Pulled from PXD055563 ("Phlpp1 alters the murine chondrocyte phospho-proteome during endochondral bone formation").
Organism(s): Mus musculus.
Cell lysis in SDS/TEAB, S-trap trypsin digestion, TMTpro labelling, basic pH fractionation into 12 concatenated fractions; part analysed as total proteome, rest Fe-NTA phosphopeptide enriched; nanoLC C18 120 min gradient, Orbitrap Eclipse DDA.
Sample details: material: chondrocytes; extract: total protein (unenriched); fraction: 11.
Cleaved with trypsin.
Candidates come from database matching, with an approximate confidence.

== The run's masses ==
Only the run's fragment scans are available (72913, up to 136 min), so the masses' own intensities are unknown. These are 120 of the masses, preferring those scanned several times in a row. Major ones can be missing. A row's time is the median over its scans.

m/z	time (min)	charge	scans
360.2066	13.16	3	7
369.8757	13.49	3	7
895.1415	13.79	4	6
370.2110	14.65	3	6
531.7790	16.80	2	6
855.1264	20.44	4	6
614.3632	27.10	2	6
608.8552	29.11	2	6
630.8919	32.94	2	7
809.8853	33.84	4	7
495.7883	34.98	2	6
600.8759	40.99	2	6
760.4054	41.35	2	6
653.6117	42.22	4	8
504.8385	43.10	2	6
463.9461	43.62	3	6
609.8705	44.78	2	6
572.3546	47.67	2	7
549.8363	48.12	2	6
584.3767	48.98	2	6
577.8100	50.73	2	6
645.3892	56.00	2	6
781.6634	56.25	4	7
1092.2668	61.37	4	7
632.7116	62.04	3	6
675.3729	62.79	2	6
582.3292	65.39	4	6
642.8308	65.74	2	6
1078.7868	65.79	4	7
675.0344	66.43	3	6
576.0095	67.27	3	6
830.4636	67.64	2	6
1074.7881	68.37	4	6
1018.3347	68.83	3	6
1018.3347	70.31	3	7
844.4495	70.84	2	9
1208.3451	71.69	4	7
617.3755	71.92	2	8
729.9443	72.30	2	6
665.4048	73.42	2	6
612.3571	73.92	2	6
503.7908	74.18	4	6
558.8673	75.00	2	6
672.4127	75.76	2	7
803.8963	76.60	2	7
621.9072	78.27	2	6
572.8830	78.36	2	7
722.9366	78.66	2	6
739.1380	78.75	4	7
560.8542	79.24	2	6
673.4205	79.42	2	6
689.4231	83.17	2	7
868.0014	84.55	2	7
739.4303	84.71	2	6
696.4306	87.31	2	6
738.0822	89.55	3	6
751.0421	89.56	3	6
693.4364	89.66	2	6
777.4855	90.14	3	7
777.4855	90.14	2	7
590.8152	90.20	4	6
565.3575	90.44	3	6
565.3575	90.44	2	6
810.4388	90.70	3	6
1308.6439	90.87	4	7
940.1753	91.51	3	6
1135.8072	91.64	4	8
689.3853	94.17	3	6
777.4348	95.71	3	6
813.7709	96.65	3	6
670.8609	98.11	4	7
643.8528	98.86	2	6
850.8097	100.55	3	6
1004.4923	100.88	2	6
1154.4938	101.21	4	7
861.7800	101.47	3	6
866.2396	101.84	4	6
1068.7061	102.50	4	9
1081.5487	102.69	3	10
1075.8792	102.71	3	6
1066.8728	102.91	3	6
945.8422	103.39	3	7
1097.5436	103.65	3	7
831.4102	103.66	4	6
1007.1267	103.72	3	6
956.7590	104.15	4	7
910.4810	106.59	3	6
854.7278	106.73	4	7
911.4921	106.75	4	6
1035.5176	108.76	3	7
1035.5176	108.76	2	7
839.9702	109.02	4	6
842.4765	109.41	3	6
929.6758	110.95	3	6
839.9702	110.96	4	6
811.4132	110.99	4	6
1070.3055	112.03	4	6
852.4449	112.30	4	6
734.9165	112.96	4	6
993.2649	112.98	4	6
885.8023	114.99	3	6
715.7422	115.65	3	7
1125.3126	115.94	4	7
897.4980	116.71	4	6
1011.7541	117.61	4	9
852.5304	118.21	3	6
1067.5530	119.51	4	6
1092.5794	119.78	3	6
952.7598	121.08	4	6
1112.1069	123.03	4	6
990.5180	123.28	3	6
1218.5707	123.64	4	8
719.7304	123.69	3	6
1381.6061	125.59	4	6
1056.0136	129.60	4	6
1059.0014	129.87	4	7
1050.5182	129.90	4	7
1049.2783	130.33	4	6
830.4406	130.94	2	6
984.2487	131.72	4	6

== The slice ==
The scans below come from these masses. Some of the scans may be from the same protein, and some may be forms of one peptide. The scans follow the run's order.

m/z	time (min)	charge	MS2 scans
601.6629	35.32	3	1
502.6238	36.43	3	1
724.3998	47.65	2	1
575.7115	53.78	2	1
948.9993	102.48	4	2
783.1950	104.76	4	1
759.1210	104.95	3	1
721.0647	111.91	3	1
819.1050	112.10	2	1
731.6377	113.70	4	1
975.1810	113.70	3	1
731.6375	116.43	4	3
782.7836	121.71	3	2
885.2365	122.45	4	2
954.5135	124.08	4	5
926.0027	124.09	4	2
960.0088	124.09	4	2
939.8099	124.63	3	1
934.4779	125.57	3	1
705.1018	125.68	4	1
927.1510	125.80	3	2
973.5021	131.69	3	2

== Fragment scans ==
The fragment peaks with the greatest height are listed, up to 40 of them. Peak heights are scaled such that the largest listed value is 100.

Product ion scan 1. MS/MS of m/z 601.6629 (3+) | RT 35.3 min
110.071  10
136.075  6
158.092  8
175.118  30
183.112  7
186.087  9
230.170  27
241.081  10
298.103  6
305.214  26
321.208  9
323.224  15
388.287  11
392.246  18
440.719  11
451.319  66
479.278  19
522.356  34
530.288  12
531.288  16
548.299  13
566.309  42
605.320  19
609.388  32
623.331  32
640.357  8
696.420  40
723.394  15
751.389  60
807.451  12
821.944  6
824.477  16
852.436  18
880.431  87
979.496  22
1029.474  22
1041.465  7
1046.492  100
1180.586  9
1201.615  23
First choice: [+304.2071]-SSSGQEVQSSAK[+304.2071]
ID confidence: secure
Peak identities:
451.319 y(1)
522.356 y(2)
609.388 y(3)
696.420 y(4)
824.477 y(5)
392.246 b(1)
479.278 b(2)
566.309 b(3)
623.331 b(4)
751.389 b(5)
880.431 b(6)
979.496 b(7)
807.451 y(5)-NH3
548.299 b(3)-H2O
605.320 b(4)-H2O
723.394 a(5)
852.436 a(6)
158.092 int GQ-CO
186.087 int GQ
305.214 cleaved tag

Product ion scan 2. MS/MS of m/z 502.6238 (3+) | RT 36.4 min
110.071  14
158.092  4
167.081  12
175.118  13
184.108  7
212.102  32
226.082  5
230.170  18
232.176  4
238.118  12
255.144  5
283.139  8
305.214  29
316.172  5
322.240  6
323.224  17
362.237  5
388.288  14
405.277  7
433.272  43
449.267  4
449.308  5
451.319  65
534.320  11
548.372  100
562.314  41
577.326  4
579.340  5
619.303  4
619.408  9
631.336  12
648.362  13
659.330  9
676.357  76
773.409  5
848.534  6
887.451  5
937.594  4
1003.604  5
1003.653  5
First choice: [+304.2071]-QENPNAPK[+304.2071]
ID confidence: secure
Peak identities:
451.319 y(1)
548.372 y(2)
619.408 y(3)
433.272 b(1)
562.314 b(2)
676.357 b(3)
773.409 b(4)
887.451 b(5)
659.330 b(3)-NH3
405.277 a(1)
534.320 a(2)
648.362 a(3)
184.108 int NP-CO
212.102 int NP
283.139 int PNA
305.214 cleaved tag

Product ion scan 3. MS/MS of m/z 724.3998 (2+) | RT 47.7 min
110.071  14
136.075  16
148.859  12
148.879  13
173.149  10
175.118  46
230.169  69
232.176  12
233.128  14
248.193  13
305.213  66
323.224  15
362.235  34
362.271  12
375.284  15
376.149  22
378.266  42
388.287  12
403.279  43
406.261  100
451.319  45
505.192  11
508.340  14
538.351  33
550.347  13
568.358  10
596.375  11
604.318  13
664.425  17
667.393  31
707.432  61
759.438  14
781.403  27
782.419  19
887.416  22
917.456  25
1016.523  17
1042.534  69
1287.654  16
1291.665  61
First choice: [+304.2071]-TPYDESK[+304.2071]
ID confidence: secure
Peak identities:
451.319 y(1)
538.351 y(2)
667.393 y(3)
782.419 y(4)
1042.534 y(6)
406.261 b(1)
781.403 b(4)
378.266 a(1)
376.149 int PYD
505.192 int PYDE
136.075 Imm-Y
305.213 cleaved tag

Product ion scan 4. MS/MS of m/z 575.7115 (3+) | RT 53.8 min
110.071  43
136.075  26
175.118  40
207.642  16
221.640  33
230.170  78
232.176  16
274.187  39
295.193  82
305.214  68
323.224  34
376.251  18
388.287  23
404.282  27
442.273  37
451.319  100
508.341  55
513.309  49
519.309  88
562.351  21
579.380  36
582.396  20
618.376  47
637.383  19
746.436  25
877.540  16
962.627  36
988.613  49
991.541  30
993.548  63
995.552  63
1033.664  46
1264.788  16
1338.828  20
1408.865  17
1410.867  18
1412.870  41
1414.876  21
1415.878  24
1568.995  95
First choice: [+304.2071]-K[+304.2071]GPAAIQK[+304.2071]
ID confidence: secure
Peak identities:
451.319 y(1)
579.380 y(2)
988.613 y(7)
962.627 b(4)
1033.664 b(5)
562.351 y(2)-NH3
305.214 cleaved tag

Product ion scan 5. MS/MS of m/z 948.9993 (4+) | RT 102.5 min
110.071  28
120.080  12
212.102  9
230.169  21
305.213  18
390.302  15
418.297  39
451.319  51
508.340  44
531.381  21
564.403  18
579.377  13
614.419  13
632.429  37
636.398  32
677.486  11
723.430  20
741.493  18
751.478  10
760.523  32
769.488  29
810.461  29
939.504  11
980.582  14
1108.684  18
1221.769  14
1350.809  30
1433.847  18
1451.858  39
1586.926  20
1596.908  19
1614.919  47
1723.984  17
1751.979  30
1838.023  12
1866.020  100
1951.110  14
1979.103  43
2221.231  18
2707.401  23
First choice: [+304.2071]-LEK[+304.2071]EIETYHNLLEGGQEDFESSGAGK[+304.2071]
ID confidence: secure
Peak identities:
451.319 y(1)
508.340 y(2)
579.377 y(3)
636.398 y(4)
723.430 y(5)
810.461 y(6)
939.504 y(7)
418.297 b(1)
1108.684 b(4)
1221.769 b(5)
1350.809 b(6)
1451.858 b(7)
1614.919 b(8)
1751.979 b(9)
1866.020 b(10)
1979.103 b(11)
2221.231 b(13)
2707.401 b(18)
1433.847 b(7)-H2O
1596.908 b(8)-H2O
390.302 a(1)
1586.926 a(8)
1723.984 a(9)
1838.023 a(10)
1951.110 a(11)
110.071 Imm-H
120.080 Imm-F
305.213 cleaved tag

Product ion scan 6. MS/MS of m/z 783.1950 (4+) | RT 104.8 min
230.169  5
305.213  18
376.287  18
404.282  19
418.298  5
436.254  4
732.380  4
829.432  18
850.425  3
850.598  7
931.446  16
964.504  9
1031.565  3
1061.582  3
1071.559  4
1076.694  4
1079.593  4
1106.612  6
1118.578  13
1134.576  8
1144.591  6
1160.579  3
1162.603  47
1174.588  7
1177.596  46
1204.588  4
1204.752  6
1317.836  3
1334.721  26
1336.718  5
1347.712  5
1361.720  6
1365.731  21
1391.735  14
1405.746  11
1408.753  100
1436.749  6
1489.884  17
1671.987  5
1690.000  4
First choice: [+304.2071]-LK[+304.2071]PEQLGDISVGNVLEPGAGAVMAR
ID confidence: probable
Peak identities:
732.380 y(8)
829.432 y(9)
1071.559 y(11)
418.298 b(1)
850.598 b(2)
1076.694 b(4)
1204.752 b(5)
1317.836 b(6)
1489.884 b(8)
1690.000 b(10)
1671.987 b(10)-H2O
305.213 cleaved tag

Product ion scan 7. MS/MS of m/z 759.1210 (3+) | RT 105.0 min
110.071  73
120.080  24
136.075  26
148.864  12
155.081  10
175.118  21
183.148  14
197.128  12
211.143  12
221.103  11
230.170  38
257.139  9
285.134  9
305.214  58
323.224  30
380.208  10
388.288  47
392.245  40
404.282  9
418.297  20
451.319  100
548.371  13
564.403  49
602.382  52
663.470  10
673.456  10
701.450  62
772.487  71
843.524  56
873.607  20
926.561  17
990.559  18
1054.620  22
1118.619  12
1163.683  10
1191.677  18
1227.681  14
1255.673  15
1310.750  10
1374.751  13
First choice: [+304.2071]-SPLVAAM[+15.9949]QHFLPVLK[+304.2071]
ID confidence: secure
Peak identities:
451.319 y(1)
564.403 y(2)
663.470 y(3)
873.607 y(5)
392.245 b(1)
602.382 b(3)
701.450 b(4)
772.487 b(5)
843.524 b(6)
990.559 b(7)
1118.619 b(8)
1255.673 b(9)
926.561 b(7)-CH4SO
1054.620 b(8)-CH4SO
1191.677 b(9)-CH4SO
673.456 a(4)
1227.681 a(9)
183.148 int PL-CO
197.128 int PV
211.143 int PL
257.139 int HF-CO
285.134 int HF
110.071 Imm-H
120.080 Imm-F
305.214 cleaved tag

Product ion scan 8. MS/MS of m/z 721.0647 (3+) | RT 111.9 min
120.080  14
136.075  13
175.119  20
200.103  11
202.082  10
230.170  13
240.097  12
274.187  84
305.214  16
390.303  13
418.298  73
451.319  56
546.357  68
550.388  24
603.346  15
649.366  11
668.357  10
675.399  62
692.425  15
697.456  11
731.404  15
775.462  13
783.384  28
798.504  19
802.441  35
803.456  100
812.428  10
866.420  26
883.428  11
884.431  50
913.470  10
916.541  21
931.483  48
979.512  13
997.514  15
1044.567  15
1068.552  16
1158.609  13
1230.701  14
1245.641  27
First choice: [+304.2071]-IQEQISNLEAQITDVR
ID confidence: secure
Peak identities:
175.119 y(1)
274.187 y(2)
603.346 y(5)
731.404 y(6)
802.441 y(7)
931.483 y(8)
1044.567 y(9)
1158.609 y(10)
1245.641 y(11)
418.298 b(1)
546.357 b(2)
675.399 b(3)
803.456 b(4)
916.541 b(5)
1230.701 b(8)
913.470 y(8)-H2O
390.303 a(1)
775.462 a(4)
200.103 int AQ
202.082 int SN
305.214 cleaved tag

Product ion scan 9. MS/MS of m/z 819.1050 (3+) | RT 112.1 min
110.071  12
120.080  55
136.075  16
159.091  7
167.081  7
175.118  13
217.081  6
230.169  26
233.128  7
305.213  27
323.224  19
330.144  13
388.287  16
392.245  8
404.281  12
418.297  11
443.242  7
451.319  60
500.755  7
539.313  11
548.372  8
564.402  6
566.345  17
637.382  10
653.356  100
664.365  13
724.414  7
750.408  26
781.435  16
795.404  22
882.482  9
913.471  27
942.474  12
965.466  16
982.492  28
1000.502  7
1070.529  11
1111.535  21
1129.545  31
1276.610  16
First choice: [+304.2071]-SFNPYSEFILATGSADK[+304.2071]
ID confidence: secure
Peak identities:
451.319 y(1)
566.345 y(2)
637.382 y(3)
724.414 y(4)
781.435 y(5)
882.482 y(6)
392.245 b(1)
539.313 b(2)
653.356 b(3)
750.408 b(4)
913.471 b(5)
1000.502 b(6)
1129.545 b(7)
1276.610 b(8)
982.492 b(6)-H2O
1111.535 b(7)-H2O
217.081 int SE
120.080 Imm-F
136.075 Imm-Y
305.213 cleaved tag

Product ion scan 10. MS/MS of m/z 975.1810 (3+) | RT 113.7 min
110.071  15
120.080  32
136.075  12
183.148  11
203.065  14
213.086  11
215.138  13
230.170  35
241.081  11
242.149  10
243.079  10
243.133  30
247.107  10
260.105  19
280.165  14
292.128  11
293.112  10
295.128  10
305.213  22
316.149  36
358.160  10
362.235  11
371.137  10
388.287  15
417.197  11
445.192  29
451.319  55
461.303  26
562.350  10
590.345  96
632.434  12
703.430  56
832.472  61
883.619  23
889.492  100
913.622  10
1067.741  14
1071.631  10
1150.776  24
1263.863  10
First choice: SDLEMQYETLQEELM[+15.9949]ALK[+304.2071]K[+304.2071]
ID confidence: favoured
Alternatives: SDLEM[+15.9949]QYETLQEELMALK[+304.2071]K[+304.2071] (outside chance)
The site of the modification is ambiguous.
Peak identities under the best match:
451.319 y(1)
883.619 y(2)
1067.741 y(4)
203.065 b(2)
316.149 b(3)
445.192 b(4)
1150.776 y(5)-CH4SO
1263.863 y(6)-CH4SO
417.197 a(4)
136.075 Imm-Y
305.213 cleaved tag

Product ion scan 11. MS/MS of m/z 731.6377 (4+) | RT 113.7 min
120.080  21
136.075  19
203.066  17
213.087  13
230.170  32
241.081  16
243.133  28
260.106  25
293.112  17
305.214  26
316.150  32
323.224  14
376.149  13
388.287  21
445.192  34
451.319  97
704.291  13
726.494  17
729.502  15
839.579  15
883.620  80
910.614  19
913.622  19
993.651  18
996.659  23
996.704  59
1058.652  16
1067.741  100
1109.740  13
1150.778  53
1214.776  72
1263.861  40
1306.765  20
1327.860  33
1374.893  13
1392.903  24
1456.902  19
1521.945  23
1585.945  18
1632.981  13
First choice: SDLEMQYETLQEELM[+15.9949]ALK[+304.2071]K[+304.2071]
ID confidence: secure
Peak identities:
451.319 y(1)
883.620 y(2)
996.704 y(3)
1067.741 y(4)
1214.776 y(5)
1327.860 y(6)
1456.902 y(7)
1585.945 y(8)
203.066 b(2)
316.150 b(3)
445.192 b(4)
704.291 b(6)
1150.778 y(5)-CH4SO
1263.861 y(6)-CH4SO
1392.903 y(7)-CH4SO
1521.945 y(8)-CH4SO
243.133 int LE
260.106 int MQ
293.112 int YE
136.075 Imm-Y
305.214 cleaved tag

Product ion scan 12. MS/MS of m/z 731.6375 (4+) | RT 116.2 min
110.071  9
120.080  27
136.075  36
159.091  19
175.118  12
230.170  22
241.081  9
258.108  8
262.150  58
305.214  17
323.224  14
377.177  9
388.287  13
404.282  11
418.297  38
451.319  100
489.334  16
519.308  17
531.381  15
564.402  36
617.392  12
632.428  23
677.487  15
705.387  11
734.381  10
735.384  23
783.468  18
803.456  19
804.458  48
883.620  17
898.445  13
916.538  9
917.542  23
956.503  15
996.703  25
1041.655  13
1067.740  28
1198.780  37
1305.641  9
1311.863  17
The same precursor as scan 11, but 3 min later. A modification may sit on another residue here, which would move the fragments between the two sites. The peaks in common include scan 11's y(1), y(2), y(3) and y(4).
First choice: SDLEM[+15.9949]QYETLQEELMALK[+304.2071]K[+304.2071]
ID confidence: probable
Peak identities:
451.319 y(1)
883.620 y(2)
996.703 y(3)
1067.740 y(4)
1198.780 y(5)
1311.863 y(6)
136.075 Imm-Y
305.214 cleaved tag

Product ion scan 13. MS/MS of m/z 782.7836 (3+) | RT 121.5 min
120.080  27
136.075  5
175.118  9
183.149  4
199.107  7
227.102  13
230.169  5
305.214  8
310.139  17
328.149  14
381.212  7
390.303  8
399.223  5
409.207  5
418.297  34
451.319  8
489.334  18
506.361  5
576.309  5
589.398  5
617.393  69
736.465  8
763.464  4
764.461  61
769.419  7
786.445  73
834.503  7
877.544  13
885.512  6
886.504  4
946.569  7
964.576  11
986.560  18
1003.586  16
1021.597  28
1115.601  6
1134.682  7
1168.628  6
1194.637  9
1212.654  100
First choice: [+304.2071]-IAQFLSGIPETVPLSTVNR
ID confidence: secure
Peak identities:
175.118 y(1)
576.309 y(5)
786.445 y(7)
885.512 y(8)
986.560 y(9)
1115.601 y(10)
1212.654 y(11)
418.297 b(1)
489.334 b(2)
617.393 b(3)
764.461 b(4)
877.544 b(5)
964.576 b(6)
1021.597 b(7)
1134.682 b(8)
769.419 y(7)-NH3
1194.637 y(11)-H2O
946.569 b(6)-H2O
1003.586 b(7)-H2O
390.303 a(1)
589.398 a(3)
736.465 a(4)
199.107 int PE-CO
227.102 int PE
310.139 int PET-H2O
328.149 int PET
399.223 int PLST
120.080 Imm-F
305.214 cleaved tag

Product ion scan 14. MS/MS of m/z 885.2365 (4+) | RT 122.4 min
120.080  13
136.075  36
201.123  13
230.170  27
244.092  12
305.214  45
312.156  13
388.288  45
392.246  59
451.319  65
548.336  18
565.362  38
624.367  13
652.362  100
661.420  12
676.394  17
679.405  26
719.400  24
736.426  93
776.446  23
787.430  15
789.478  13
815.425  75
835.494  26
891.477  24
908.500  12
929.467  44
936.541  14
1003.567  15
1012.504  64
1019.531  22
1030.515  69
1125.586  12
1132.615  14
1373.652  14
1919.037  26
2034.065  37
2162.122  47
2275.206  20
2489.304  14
First choice: [+304.2071]-SPYYNTIDDLK[+304.2071]DQIVDLTVGNNK[+304.2071]
ID confidence: secure
Peak identities:
451.319 y(1)
565.362 y(2)
679.405 y(3)
736.426 y(4)
835.494 y(5)
936.541 y(6)
908.500 y(19)+++
392.246 b(1)
652.362 b(3)
815.425 b(4)
929.467 b(5)
1030.515 b(6)
1373.652 b(9)
1919.037 b(11)
2034.065 b(12)
2162.122 b(13)
2275.206 b(14)
2489.304 b(16)
548.336 y(2)-NH3
719.400 y(4)-NH3
1012.504 b(6)-H2O
1125.586 b(7)-H2O
624.367 a(3)
787.430 a(4)
201.123 int TV
244.092 int DQ
661.420 int DLK[+304.2071]
676.394 int K[+304.2071]DQ
776.446 int DDLK[+304.2071]
789.478 int LK[+304.2071]DQ
136.075 Imm-Y
305.214 cleaved tag

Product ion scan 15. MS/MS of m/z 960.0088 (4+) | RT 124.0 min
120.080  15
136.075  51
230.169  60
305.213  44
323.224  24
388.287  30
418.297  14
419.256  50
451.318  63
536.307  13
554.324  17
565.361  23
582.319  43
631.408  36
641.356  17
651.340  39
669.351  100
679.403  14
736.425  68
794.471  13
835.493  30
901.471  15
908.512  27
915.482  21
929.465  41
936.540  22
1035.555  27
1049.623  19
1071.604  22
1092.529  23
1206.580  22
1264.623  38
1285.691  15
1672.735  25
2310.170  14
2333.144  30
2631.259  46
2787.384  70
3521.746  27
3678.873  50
Relative to scan 14, the neutral mass is about 299.09 Da heavier. Shared peaks include that scan's y(1), y(2), y(3), y(4), y(5) and y(6).
First choice: [+304.2071]-NYSPYYNTIDDLK[+304.2071]DQIVDLTVGNNK[+304.2071] plus a sodium ion in place of a proton (+21.982 Da), site not determined
ID confidence: probable
Peak identities:
451.318 y(1)
565.361 y(2)
679.403 y(3)
736.425 y(4)
835.493 y(5)
936.540 y(6)
1049.623 y(7)
1285.691 y(9)
419.256 b(1)
582.319 b(2)
669.351 b(3)
929.465 b(5)
1092.529 b(6)
1206.580 b(7)
651.340 b(3)-H2O
554.324 a(2)
641.356 a(3)
901.471 a(5)
136.075 Imm-Y
305.213 cleaved tag

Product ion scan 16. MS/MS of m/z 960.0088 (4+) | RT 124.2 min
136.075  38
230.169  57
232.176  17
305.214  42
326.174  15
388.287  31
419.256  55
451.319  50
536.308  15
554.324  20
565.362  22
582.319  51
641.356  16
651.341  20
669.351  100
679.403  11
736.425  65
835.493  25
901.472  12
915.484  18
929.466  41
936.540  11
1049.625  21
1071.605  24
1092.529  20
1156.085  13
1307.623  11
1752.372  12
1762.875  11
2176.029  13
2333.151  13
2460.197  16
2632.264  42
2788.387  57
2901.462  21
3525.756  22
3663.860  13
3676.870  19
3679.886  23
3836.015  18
The same precursor as scan 15 and at about the same time. A modification may sit on another residue here, which would move the fragments between the two sites. Recurring here: that scan's b(6), y(1), y(2), y(3), y(4), y(5), y(6) and y(7).
First choice: [+304.2071]-NYSPYYNTIDDLK[+304.2071]DQIVDLTVGNNK[+304.2071] with a sodium ion in place of a proton (+21.982 Da) (unlocalised)
ID confidence: probable
Peak identities:
451.319 y(1)
565.362 y(2)
679.403 y(3)
736.425 y(4)
835.493 y(5)
936.540 y(6)
1049.625 y(7)
419.256 b(1)
582.319 b(2)
669.351 b(3)
929.466 b(5)
1092.529 b(6)
1307.623 b(8)
2333.151 b(14)
2788.387 b(18)
2901.462 b(19)
651.341 b(3)-H2O
554.324 a(2)
641.356 a(3)
901.472 a(5)
136.075 Imm-Y
305.214 cleaved tag

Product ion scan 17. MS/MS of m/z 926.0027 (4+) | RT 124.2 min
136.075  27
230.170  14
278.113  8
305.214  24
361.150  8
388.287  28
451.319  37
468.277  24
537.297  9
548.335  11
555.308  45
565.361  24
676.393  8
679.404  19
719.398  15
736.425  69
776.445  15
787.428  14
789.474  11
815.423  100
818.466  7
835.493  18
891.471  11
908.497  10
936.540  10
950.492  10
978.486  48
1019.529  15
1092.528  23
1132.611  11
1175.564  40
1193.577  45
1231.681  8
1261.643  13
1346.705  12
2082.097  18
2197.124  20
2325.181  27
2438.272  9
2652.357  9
Against scan 14, the neutral mass is about 163.06 Da heavier. Shared peaks include scan 14's y(1), y(2), y(3), y(4), y(5), y(6) and y(19)+++. Moved by the same mass: scan 14's b(1) to 555.308 (b(2) here), b(3) to 815.423 (b(4) here), b(4) to 978.486 (b(5) here), b(5) to 1092.528 (b(6) here), b(6) to 1193.577 (b(7) here).
First choice: [+304.2071]-YSPYYNTIDDLK[+304.2071]DQIVDLTVGNNK[+304.2071]
ID confidence: secure
Peak identities:
451.319 y(1)
565.361 y(2)
679.404 y(3)
736.425 y(4)
835.493 y(5)
936.540 y(6)
908.497 y(19)+++
468.277 b(1)
555.308 b(2)
815.423 b(4)
978.486 b(5)
1092.528 b(6)
1193.577 b(7)
2082.097 b(12)
2197.124 b(13)
2325.181 b(14)
2438.272 b(15)
2652.357 b(17)
548.335 y(2)-NH3
719.398 y(4)-NH3
818.466 y(5)-NH3
537.297 b(2)-H2O
1175.564 b(7)-H2O
787.428 a(4)
950.492 a(5)
278.113 int YN
676.393 int K[+304.2071]DQ
776.445 int DDLK[+304.2071]
789.474 int LK[+304.2071]DQ
136.075 Imm-Y
305.214 cleaved tag

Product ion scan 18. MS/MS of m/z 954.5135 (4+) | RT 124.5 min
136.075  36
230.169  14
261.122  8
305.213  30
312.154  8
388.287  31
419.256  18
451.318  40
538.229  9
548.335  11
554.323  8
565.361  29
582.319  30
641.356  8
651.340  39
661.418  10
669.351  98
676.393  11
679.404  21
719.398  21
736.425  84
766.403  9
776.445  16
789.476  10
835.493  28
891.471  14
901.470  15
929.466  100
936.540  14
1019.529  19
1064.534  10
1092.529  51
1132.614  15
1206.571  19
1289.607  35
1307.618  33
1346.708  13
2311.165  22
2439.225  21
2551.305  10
Against scan 15, this peptide measures about 21.98 Da lighter. The peaks in common include that scan's b(6), b(7), y(1), y(2), y(3), y(4), y(5) and y(6).
First choice: [+304.2071]-NYSPYYNTIDDLK[+304.2071]DQIVDLTVGNNK[+304.2071]
ID confidence: secure
Peak identities:
451.318 y(1)
565.361 y(2)
679.404 y(3)
736.425 y(4)
835.493 y(5)
936.540 y(6)
419.256 b(1)
582.319 b(2)
669.351 b(3)
766.403 b(4)
929.466 b(5)
1092.529 b(6)
1206.571 b(7)
1307.618 b(8)
2311.165 b(14)
2439.225 b(15)
548.335 y(2)-NH3
719.398 y(4)-NH3
651.340 b(3)-H2O
1289.607 b(8)-H2O
554.323 a(2)
641.356 a(3)
901.470 a(5)
1064.534 a(6)
261.122 int PY
538.229 int PYYN
661.418 int DLK[+304.2071]
676.393 int K[+304.2071]DQ
776.445 int DDLK[+304.2071]
789.476 int LK[+304.2071]DQ
136.075 Imm-Y
305.213 cleaved tag

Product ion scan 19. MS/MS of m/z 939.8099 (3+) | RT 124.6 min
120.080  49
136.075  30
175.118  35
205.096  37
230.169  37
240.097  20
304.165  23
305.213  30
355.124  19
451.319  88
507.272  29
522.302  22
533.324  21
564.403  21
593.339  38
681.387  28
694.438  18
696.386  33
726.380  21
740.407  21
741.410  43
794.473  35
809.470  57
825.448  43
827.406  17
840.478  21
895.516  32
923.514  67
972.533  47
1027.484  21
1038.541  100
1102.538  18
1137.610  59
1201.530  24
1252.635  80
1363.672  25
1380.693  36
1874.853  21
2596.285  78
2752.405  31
First choice: no peptide assigned

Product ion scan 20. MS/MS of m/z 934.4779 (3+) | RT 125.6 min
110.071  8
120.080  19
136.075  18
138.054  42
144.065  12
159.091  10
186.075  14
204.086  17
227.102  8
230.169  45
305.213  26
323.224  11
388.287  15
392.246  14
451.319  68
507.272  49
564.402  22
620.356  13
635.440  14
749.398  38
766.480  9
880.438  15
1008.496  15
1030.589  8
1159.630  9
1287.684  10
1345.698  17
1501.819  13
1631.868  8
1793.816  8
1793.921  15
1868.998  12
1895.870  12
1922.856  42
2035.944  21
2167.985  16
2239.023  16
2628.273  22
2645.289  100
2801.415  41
First choice: [+304.2071]-SDLEMQYETLQEELMALK[+304.2071] plus a sodium ion in place of a proton (+21.982 Da), site not determined
ID confidence: probable
Peak identities:
451.319 y(1)
564.402 y(2)
635.440 y(3)
766.480 y(4)
1030.589 y(6)
1159.630 y(7)
1287.684 y(8)
1501.819 y(10)
1793.921 y(12)
392.246 b(1)
507.272 b(2)
620.356 b(3)
749.398 b(4)
880.438 b(5)
1008.496 b(6)
1922.856 b(13)
2035.944 b(14)
2801.415 precursor
136.075 Imm-Y
305.213 cleaved tag

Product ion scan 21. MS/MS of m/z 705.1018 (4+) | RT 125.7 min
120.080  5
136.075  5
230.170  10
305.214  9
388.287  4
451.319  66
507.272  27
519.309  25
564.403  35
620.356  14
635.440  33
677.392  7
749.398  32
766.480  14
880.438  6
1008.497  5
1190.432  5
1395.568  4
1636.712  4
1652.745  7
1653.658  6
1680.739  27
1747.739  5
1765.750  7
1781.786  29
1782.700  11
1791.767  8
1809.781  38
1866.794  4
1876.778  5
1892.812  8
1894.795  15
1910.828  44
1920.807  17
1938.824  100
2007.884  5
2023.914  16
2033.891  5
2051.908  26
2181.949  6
Compared with scan 20, this peptide measures about 15.97 Da heavier. The peaks in common include scan 20's b(3), b(4), b(5), b(6), y(1), y(2), y(3) and y(4). Shifted by that mass: scan 20's b(13) to 1938.824, b(14) to 2051.908.
First choice: [+304.2071]-SDLEMQYETLQEELMALK[+304.2071], carrying a calcium ion in place of two protons (+37.947 Da) at an undetermined site
ID confidence: probable
Peak identities:
451.319 y(1)
564.403 y(2)
635.440 y(3)
766.480 y(4)
507.272 b(2)
620.356 b(3)
749.398 b(4)
880.438 b(5)
1008.497 b(6)
1680.739 b(11)
1809.781 b(12)
1938.824 b(13)
2051.908 b(14)
1791.767 b(12)-H2O
1920.807 b(13)-H2O
2033.891 b(14)-H2O
1652.745 a(11)
1781.786 a(12)
1910.828 a(13)
2023.914 a(14)
136.075 Imm-Y
305.214 cleaved tag

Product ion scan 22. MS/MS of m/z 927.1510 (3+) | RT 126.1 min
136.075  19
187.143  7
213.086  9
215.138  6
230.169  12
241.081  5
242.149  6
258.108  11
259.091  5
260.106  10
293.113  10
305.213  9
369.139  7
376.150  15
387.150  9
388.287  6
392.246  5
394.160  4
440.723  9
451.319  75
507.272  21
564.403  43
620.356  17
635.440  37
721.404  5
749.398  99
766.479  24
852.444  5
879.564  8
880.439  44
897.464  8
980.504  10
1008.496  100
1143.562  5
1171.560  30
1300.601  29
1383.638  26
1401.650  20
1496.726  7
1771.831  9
Relative to scan 20, the neutral mass is about 21.98 Da lighter. Shared peaks include scan 20's b(3), b(4), b(5), b(6), y(1), y(2), y(3) and y(4).
First choice: [+304.2071]-SDLEMQYETLQEELMALK[+304.2071]
ID confidence: secure
Peak identities:
451.319 y(1)
564.403 y(2)
635.440 y(3)
766.479 y(4)
879.564 y(5)
392.246 b(1)
507.272 b(2)
620.356 b(3)
749.398 b(4)
880.439 b(5)
1008.496 b(6)
1171.560 b(7)
1300.601 b(8)
1401.650 b(9)
1771.831 b(12)
1383.638 b(9)-H2O
1496.726 b(10)-H2O
721.404 a(4)
852.444 a(5)
980.504 a(6)
1143.562 a(7)
187.143 int TL-CO
215.138 int TL
241.081 int EE-H2O
242.149 int LQ
258.108 int QE
259.091 int EE
260.106 int MQ
293.113 int YE
369.139 int QEE-H2O
376.150 int YET-H2O
387.150 int QEE
394.160 int YET
136.075 Imm-Y
305.213 cleaved tag

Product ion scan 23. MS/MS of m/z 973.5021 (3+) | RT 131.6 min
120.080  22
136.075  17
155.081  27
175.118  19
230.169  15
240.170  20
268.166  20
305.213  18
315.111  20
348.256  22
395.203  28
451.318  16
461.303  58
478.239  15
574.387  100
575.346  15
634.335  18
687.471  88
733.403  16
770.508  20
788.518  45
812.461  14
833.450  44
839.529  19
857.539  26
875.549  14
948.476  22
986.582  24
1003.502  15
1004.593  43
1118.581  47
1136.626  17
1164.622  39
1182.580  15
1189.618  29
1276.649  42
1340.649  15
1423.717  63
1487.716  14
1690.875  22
First choice: [+304.2071]-GVILTSEC[+57.0215]PGIFSAGLDLLEM[+15.9949]YGR
ID confidence: secure
Peak identities:
175.118 y(1)
395.203 y(3)
1182.580 y(10)
1340.649 y(12)
1487.716 y(13)
461.303 b(2)
574.387 b(3)
687.471 b(4)
788.518 b(5)
875.549 b(6)
1004.593 b(7)
1164.622 b(8)
478.239 y(4)-CH4SO
833.450 y(7)-CH4SO
948.476 y(8)-CH4SO
1118.581 y(10)-CH4SO
1189.618 y(11)-CH4SO
1276.649 y(12)-CH4SO
1423.717 y(13)-CH4SO
1690.875 y(16)-CH4SO
770.508 b(5)-H2O
857.539 b(6)-H2O
986.582 b(7)-H2O
1136.626 a(8)
155.081 int PG
268.166 int PGI
315.111 int C[+57.0215]PG
120.080 Imm-F
136.075 Imm-Y
305.213 cleaved tag

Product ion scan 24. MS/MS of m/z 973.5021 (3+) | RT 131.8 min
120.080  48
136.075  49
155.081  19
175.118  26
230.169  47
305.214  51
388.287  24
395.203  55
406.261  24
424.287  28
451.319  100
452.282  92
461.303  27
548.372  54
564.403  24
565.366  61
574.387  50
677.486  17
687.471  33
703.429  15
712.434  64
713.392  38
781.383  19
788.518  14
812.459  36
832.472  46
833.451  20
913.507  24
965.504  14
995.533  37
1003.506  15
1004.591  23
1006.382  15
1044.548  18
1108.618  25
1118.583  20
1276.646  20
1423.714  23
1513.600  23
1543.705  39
Same precursor as scan 23 and at about the same time. Recurring here: that scan's b(2), b(3), b(4), b(5), b(7), y(1) and y(3).
First choice: [+304.2071]-GVILTSEC[+57.0215]PGIFSAGLDLLEM[+15.9949]YGR
ID confidence: probable
Peak identities:
175.118 y(1)
395.203 y(3)
461.303 b(2)
574.387 b(3)
687.471 b(4)
788.518 b(5)
1004.591 b(7)
833.451 y(7)-CH4SO
1118.583 y(10)-CH4SO
1276.646 y(12)-CH4SO
1423.714 y(13)-CH4SO
120.080 Imm-F
136.075 Imm-Y
305.214 cleaved tag
Probable second peptide in the scan: [+304.2071]-TPTVEYIC[+57.0215]TQQNILFMLLK[+304.2071] [z=3] - y(1) 451.319, y(2) 564.403, y(3) 677.486, b(4) 703.429, b(5) 832.472, b(6) 995.533, b(7) 1108.618

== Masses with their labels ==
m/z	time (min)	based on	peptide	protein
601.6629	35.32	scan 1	[+304.2071]-SSSGQEVQSSAK[+304.2071]	KRT9 of Homo sapiens (or a close relative), a contaminant
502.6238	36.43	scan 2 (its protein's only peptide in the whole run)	[+304.2071]-QENPNAPK[+304.2071]	Adat2 (rests on one peptide)
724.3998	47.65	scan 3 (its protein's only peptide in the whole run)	[+304.2071]-TPYDESK[+304.2071]	Bptf (rests on one peptide)
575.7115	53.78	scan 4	[+304.2071]-K[+304.2071]GPAAIQK[+304.2071]	KRT9 of Homo sapiens (or a close relative), a contaminant
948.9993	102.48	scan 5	[+304.2071]-LEK[+304.2071]EIETYHNLLEGGQEDFESSGAGK[+304.2071]	KRT9 of Homo sapiens (or a close relative), a contaminant
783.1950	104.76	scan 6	[+304.2071]-LK[+304.2071]PEQLGDISVGNVLEPGAGAVMAR	Acaa1a
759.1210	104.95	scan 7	[+304.2071]-SPLVAAM[+15.9949]QHFLPVLK[+304.2071]	Ipo7
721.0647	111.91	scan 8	[+304.2071]-IQEQISNLEAQITDVR	KRT9 of Homo sapiens (or a close relative), a contaminant
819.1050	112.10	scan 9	[+304.2071]-SFNPYSEFILATGSADK[+304.2071]	Rbbp4 (or a close relative)
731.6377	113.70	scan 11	SDLEMQYETLQEELM[+15.9949]ALK[+304.2071]K[+304.2071]	KRT9 of Homo sapiens (or a close relative), a contaminant
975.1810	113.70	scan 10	SDLEMQYETLQEELM[+15.9949]ALK[+304.2071]K[+304.2071] (site uncertain)	KRT9 of Homo sapiens (or a close relative), a contaminant
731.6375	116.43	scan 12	SDLEM[+15.9949]QYETLQEELMALK[+304.2071]K[+304.2071]	KRT9 of Homo sapiens (or a close relative), a contaminant
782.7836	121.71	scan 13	[+304.2071]-IAQFLSGIPETVPLSTVNR	Acaa1a (or a close relative)
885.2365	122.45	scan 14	[+304.2071]-SPYYNTIDDLK[+304.2071]DQIVDLTVGNNK[+304.2071]	KRT9 of Homo sapiens (or a close relative), a contaminant
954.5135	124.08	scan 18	[+304.2071]-NYSPYYNTIDDLK[+304.2071]DQIVDLTVGNNK[+304.2071]	KRT9 of Homo sapiens (or a close relative), a contaminant
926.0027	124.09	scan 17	[+304.2071]-YSPYYNTIDDLK[+304.2071]DQIVDLTVGNNK[+304.2071]	KRT9 of Homo sapiens (or a close relative), a contaminant
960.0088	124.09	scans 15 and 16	[+304.2071]-NYSPYYNTIDDLK[+304.2071]DQIVDLTVGNNK[+304.2071], carrying a sodium ion in place of a proton (+21.982 Da) at an undetermined site	KRT9 of Homo sapiens (or a close relative), a contaminant
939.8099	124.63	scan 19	unknown	-
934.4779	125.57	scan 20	[+304.2071]-SDLEMQYETLQEELMALK[+304.2071] and a sodium ion in place of a proton (+21.982 Da), position not fixed by the fragments	KRT9 of Homo sapiens (or a close relative), a contaminant
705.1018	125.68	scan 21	[+304.2071]-SDLEMQYETLQEELMALK[+304.2071], carrying a calcium ion in place of two protons (+37.947 Da) at an undetermined site	KRT9 of Homo sapiens (or a close relative), a contaminant
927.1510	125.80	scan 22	[+304.2071]-SDLEMQYETLQEELMALK[+304.2071]	KRT9 of Homo sapiens (or a close relative), a contaminant
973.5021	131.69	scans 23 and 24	[+304.2071]-GVILTSEC[+57.0215]PGIFSAGLDLLEM[+15.9949]YGR	Eci1

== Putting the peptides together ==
- Scans 1, 4, 5, 8, 10, 11, 12, 14, 15, 16, 17, 18, 20, 21 and 22: 9 peptides of Keratin, type I cytoskeletal 9 (KRT9, P35527, Homo sapiens), a common contaminant. These scans cover residues 192-224, 272-290, 357-368, 412-427 and 447-472 of its 623 residues.
- Scans 6 and 13: 2 peptides of 3-ketoacyl-CoA thiolase A, peroxisomal (Acaa1a, Q921H8). These scans cover residues 78-121 of its 424 residues. 1 of the peptides could also come from a close relative.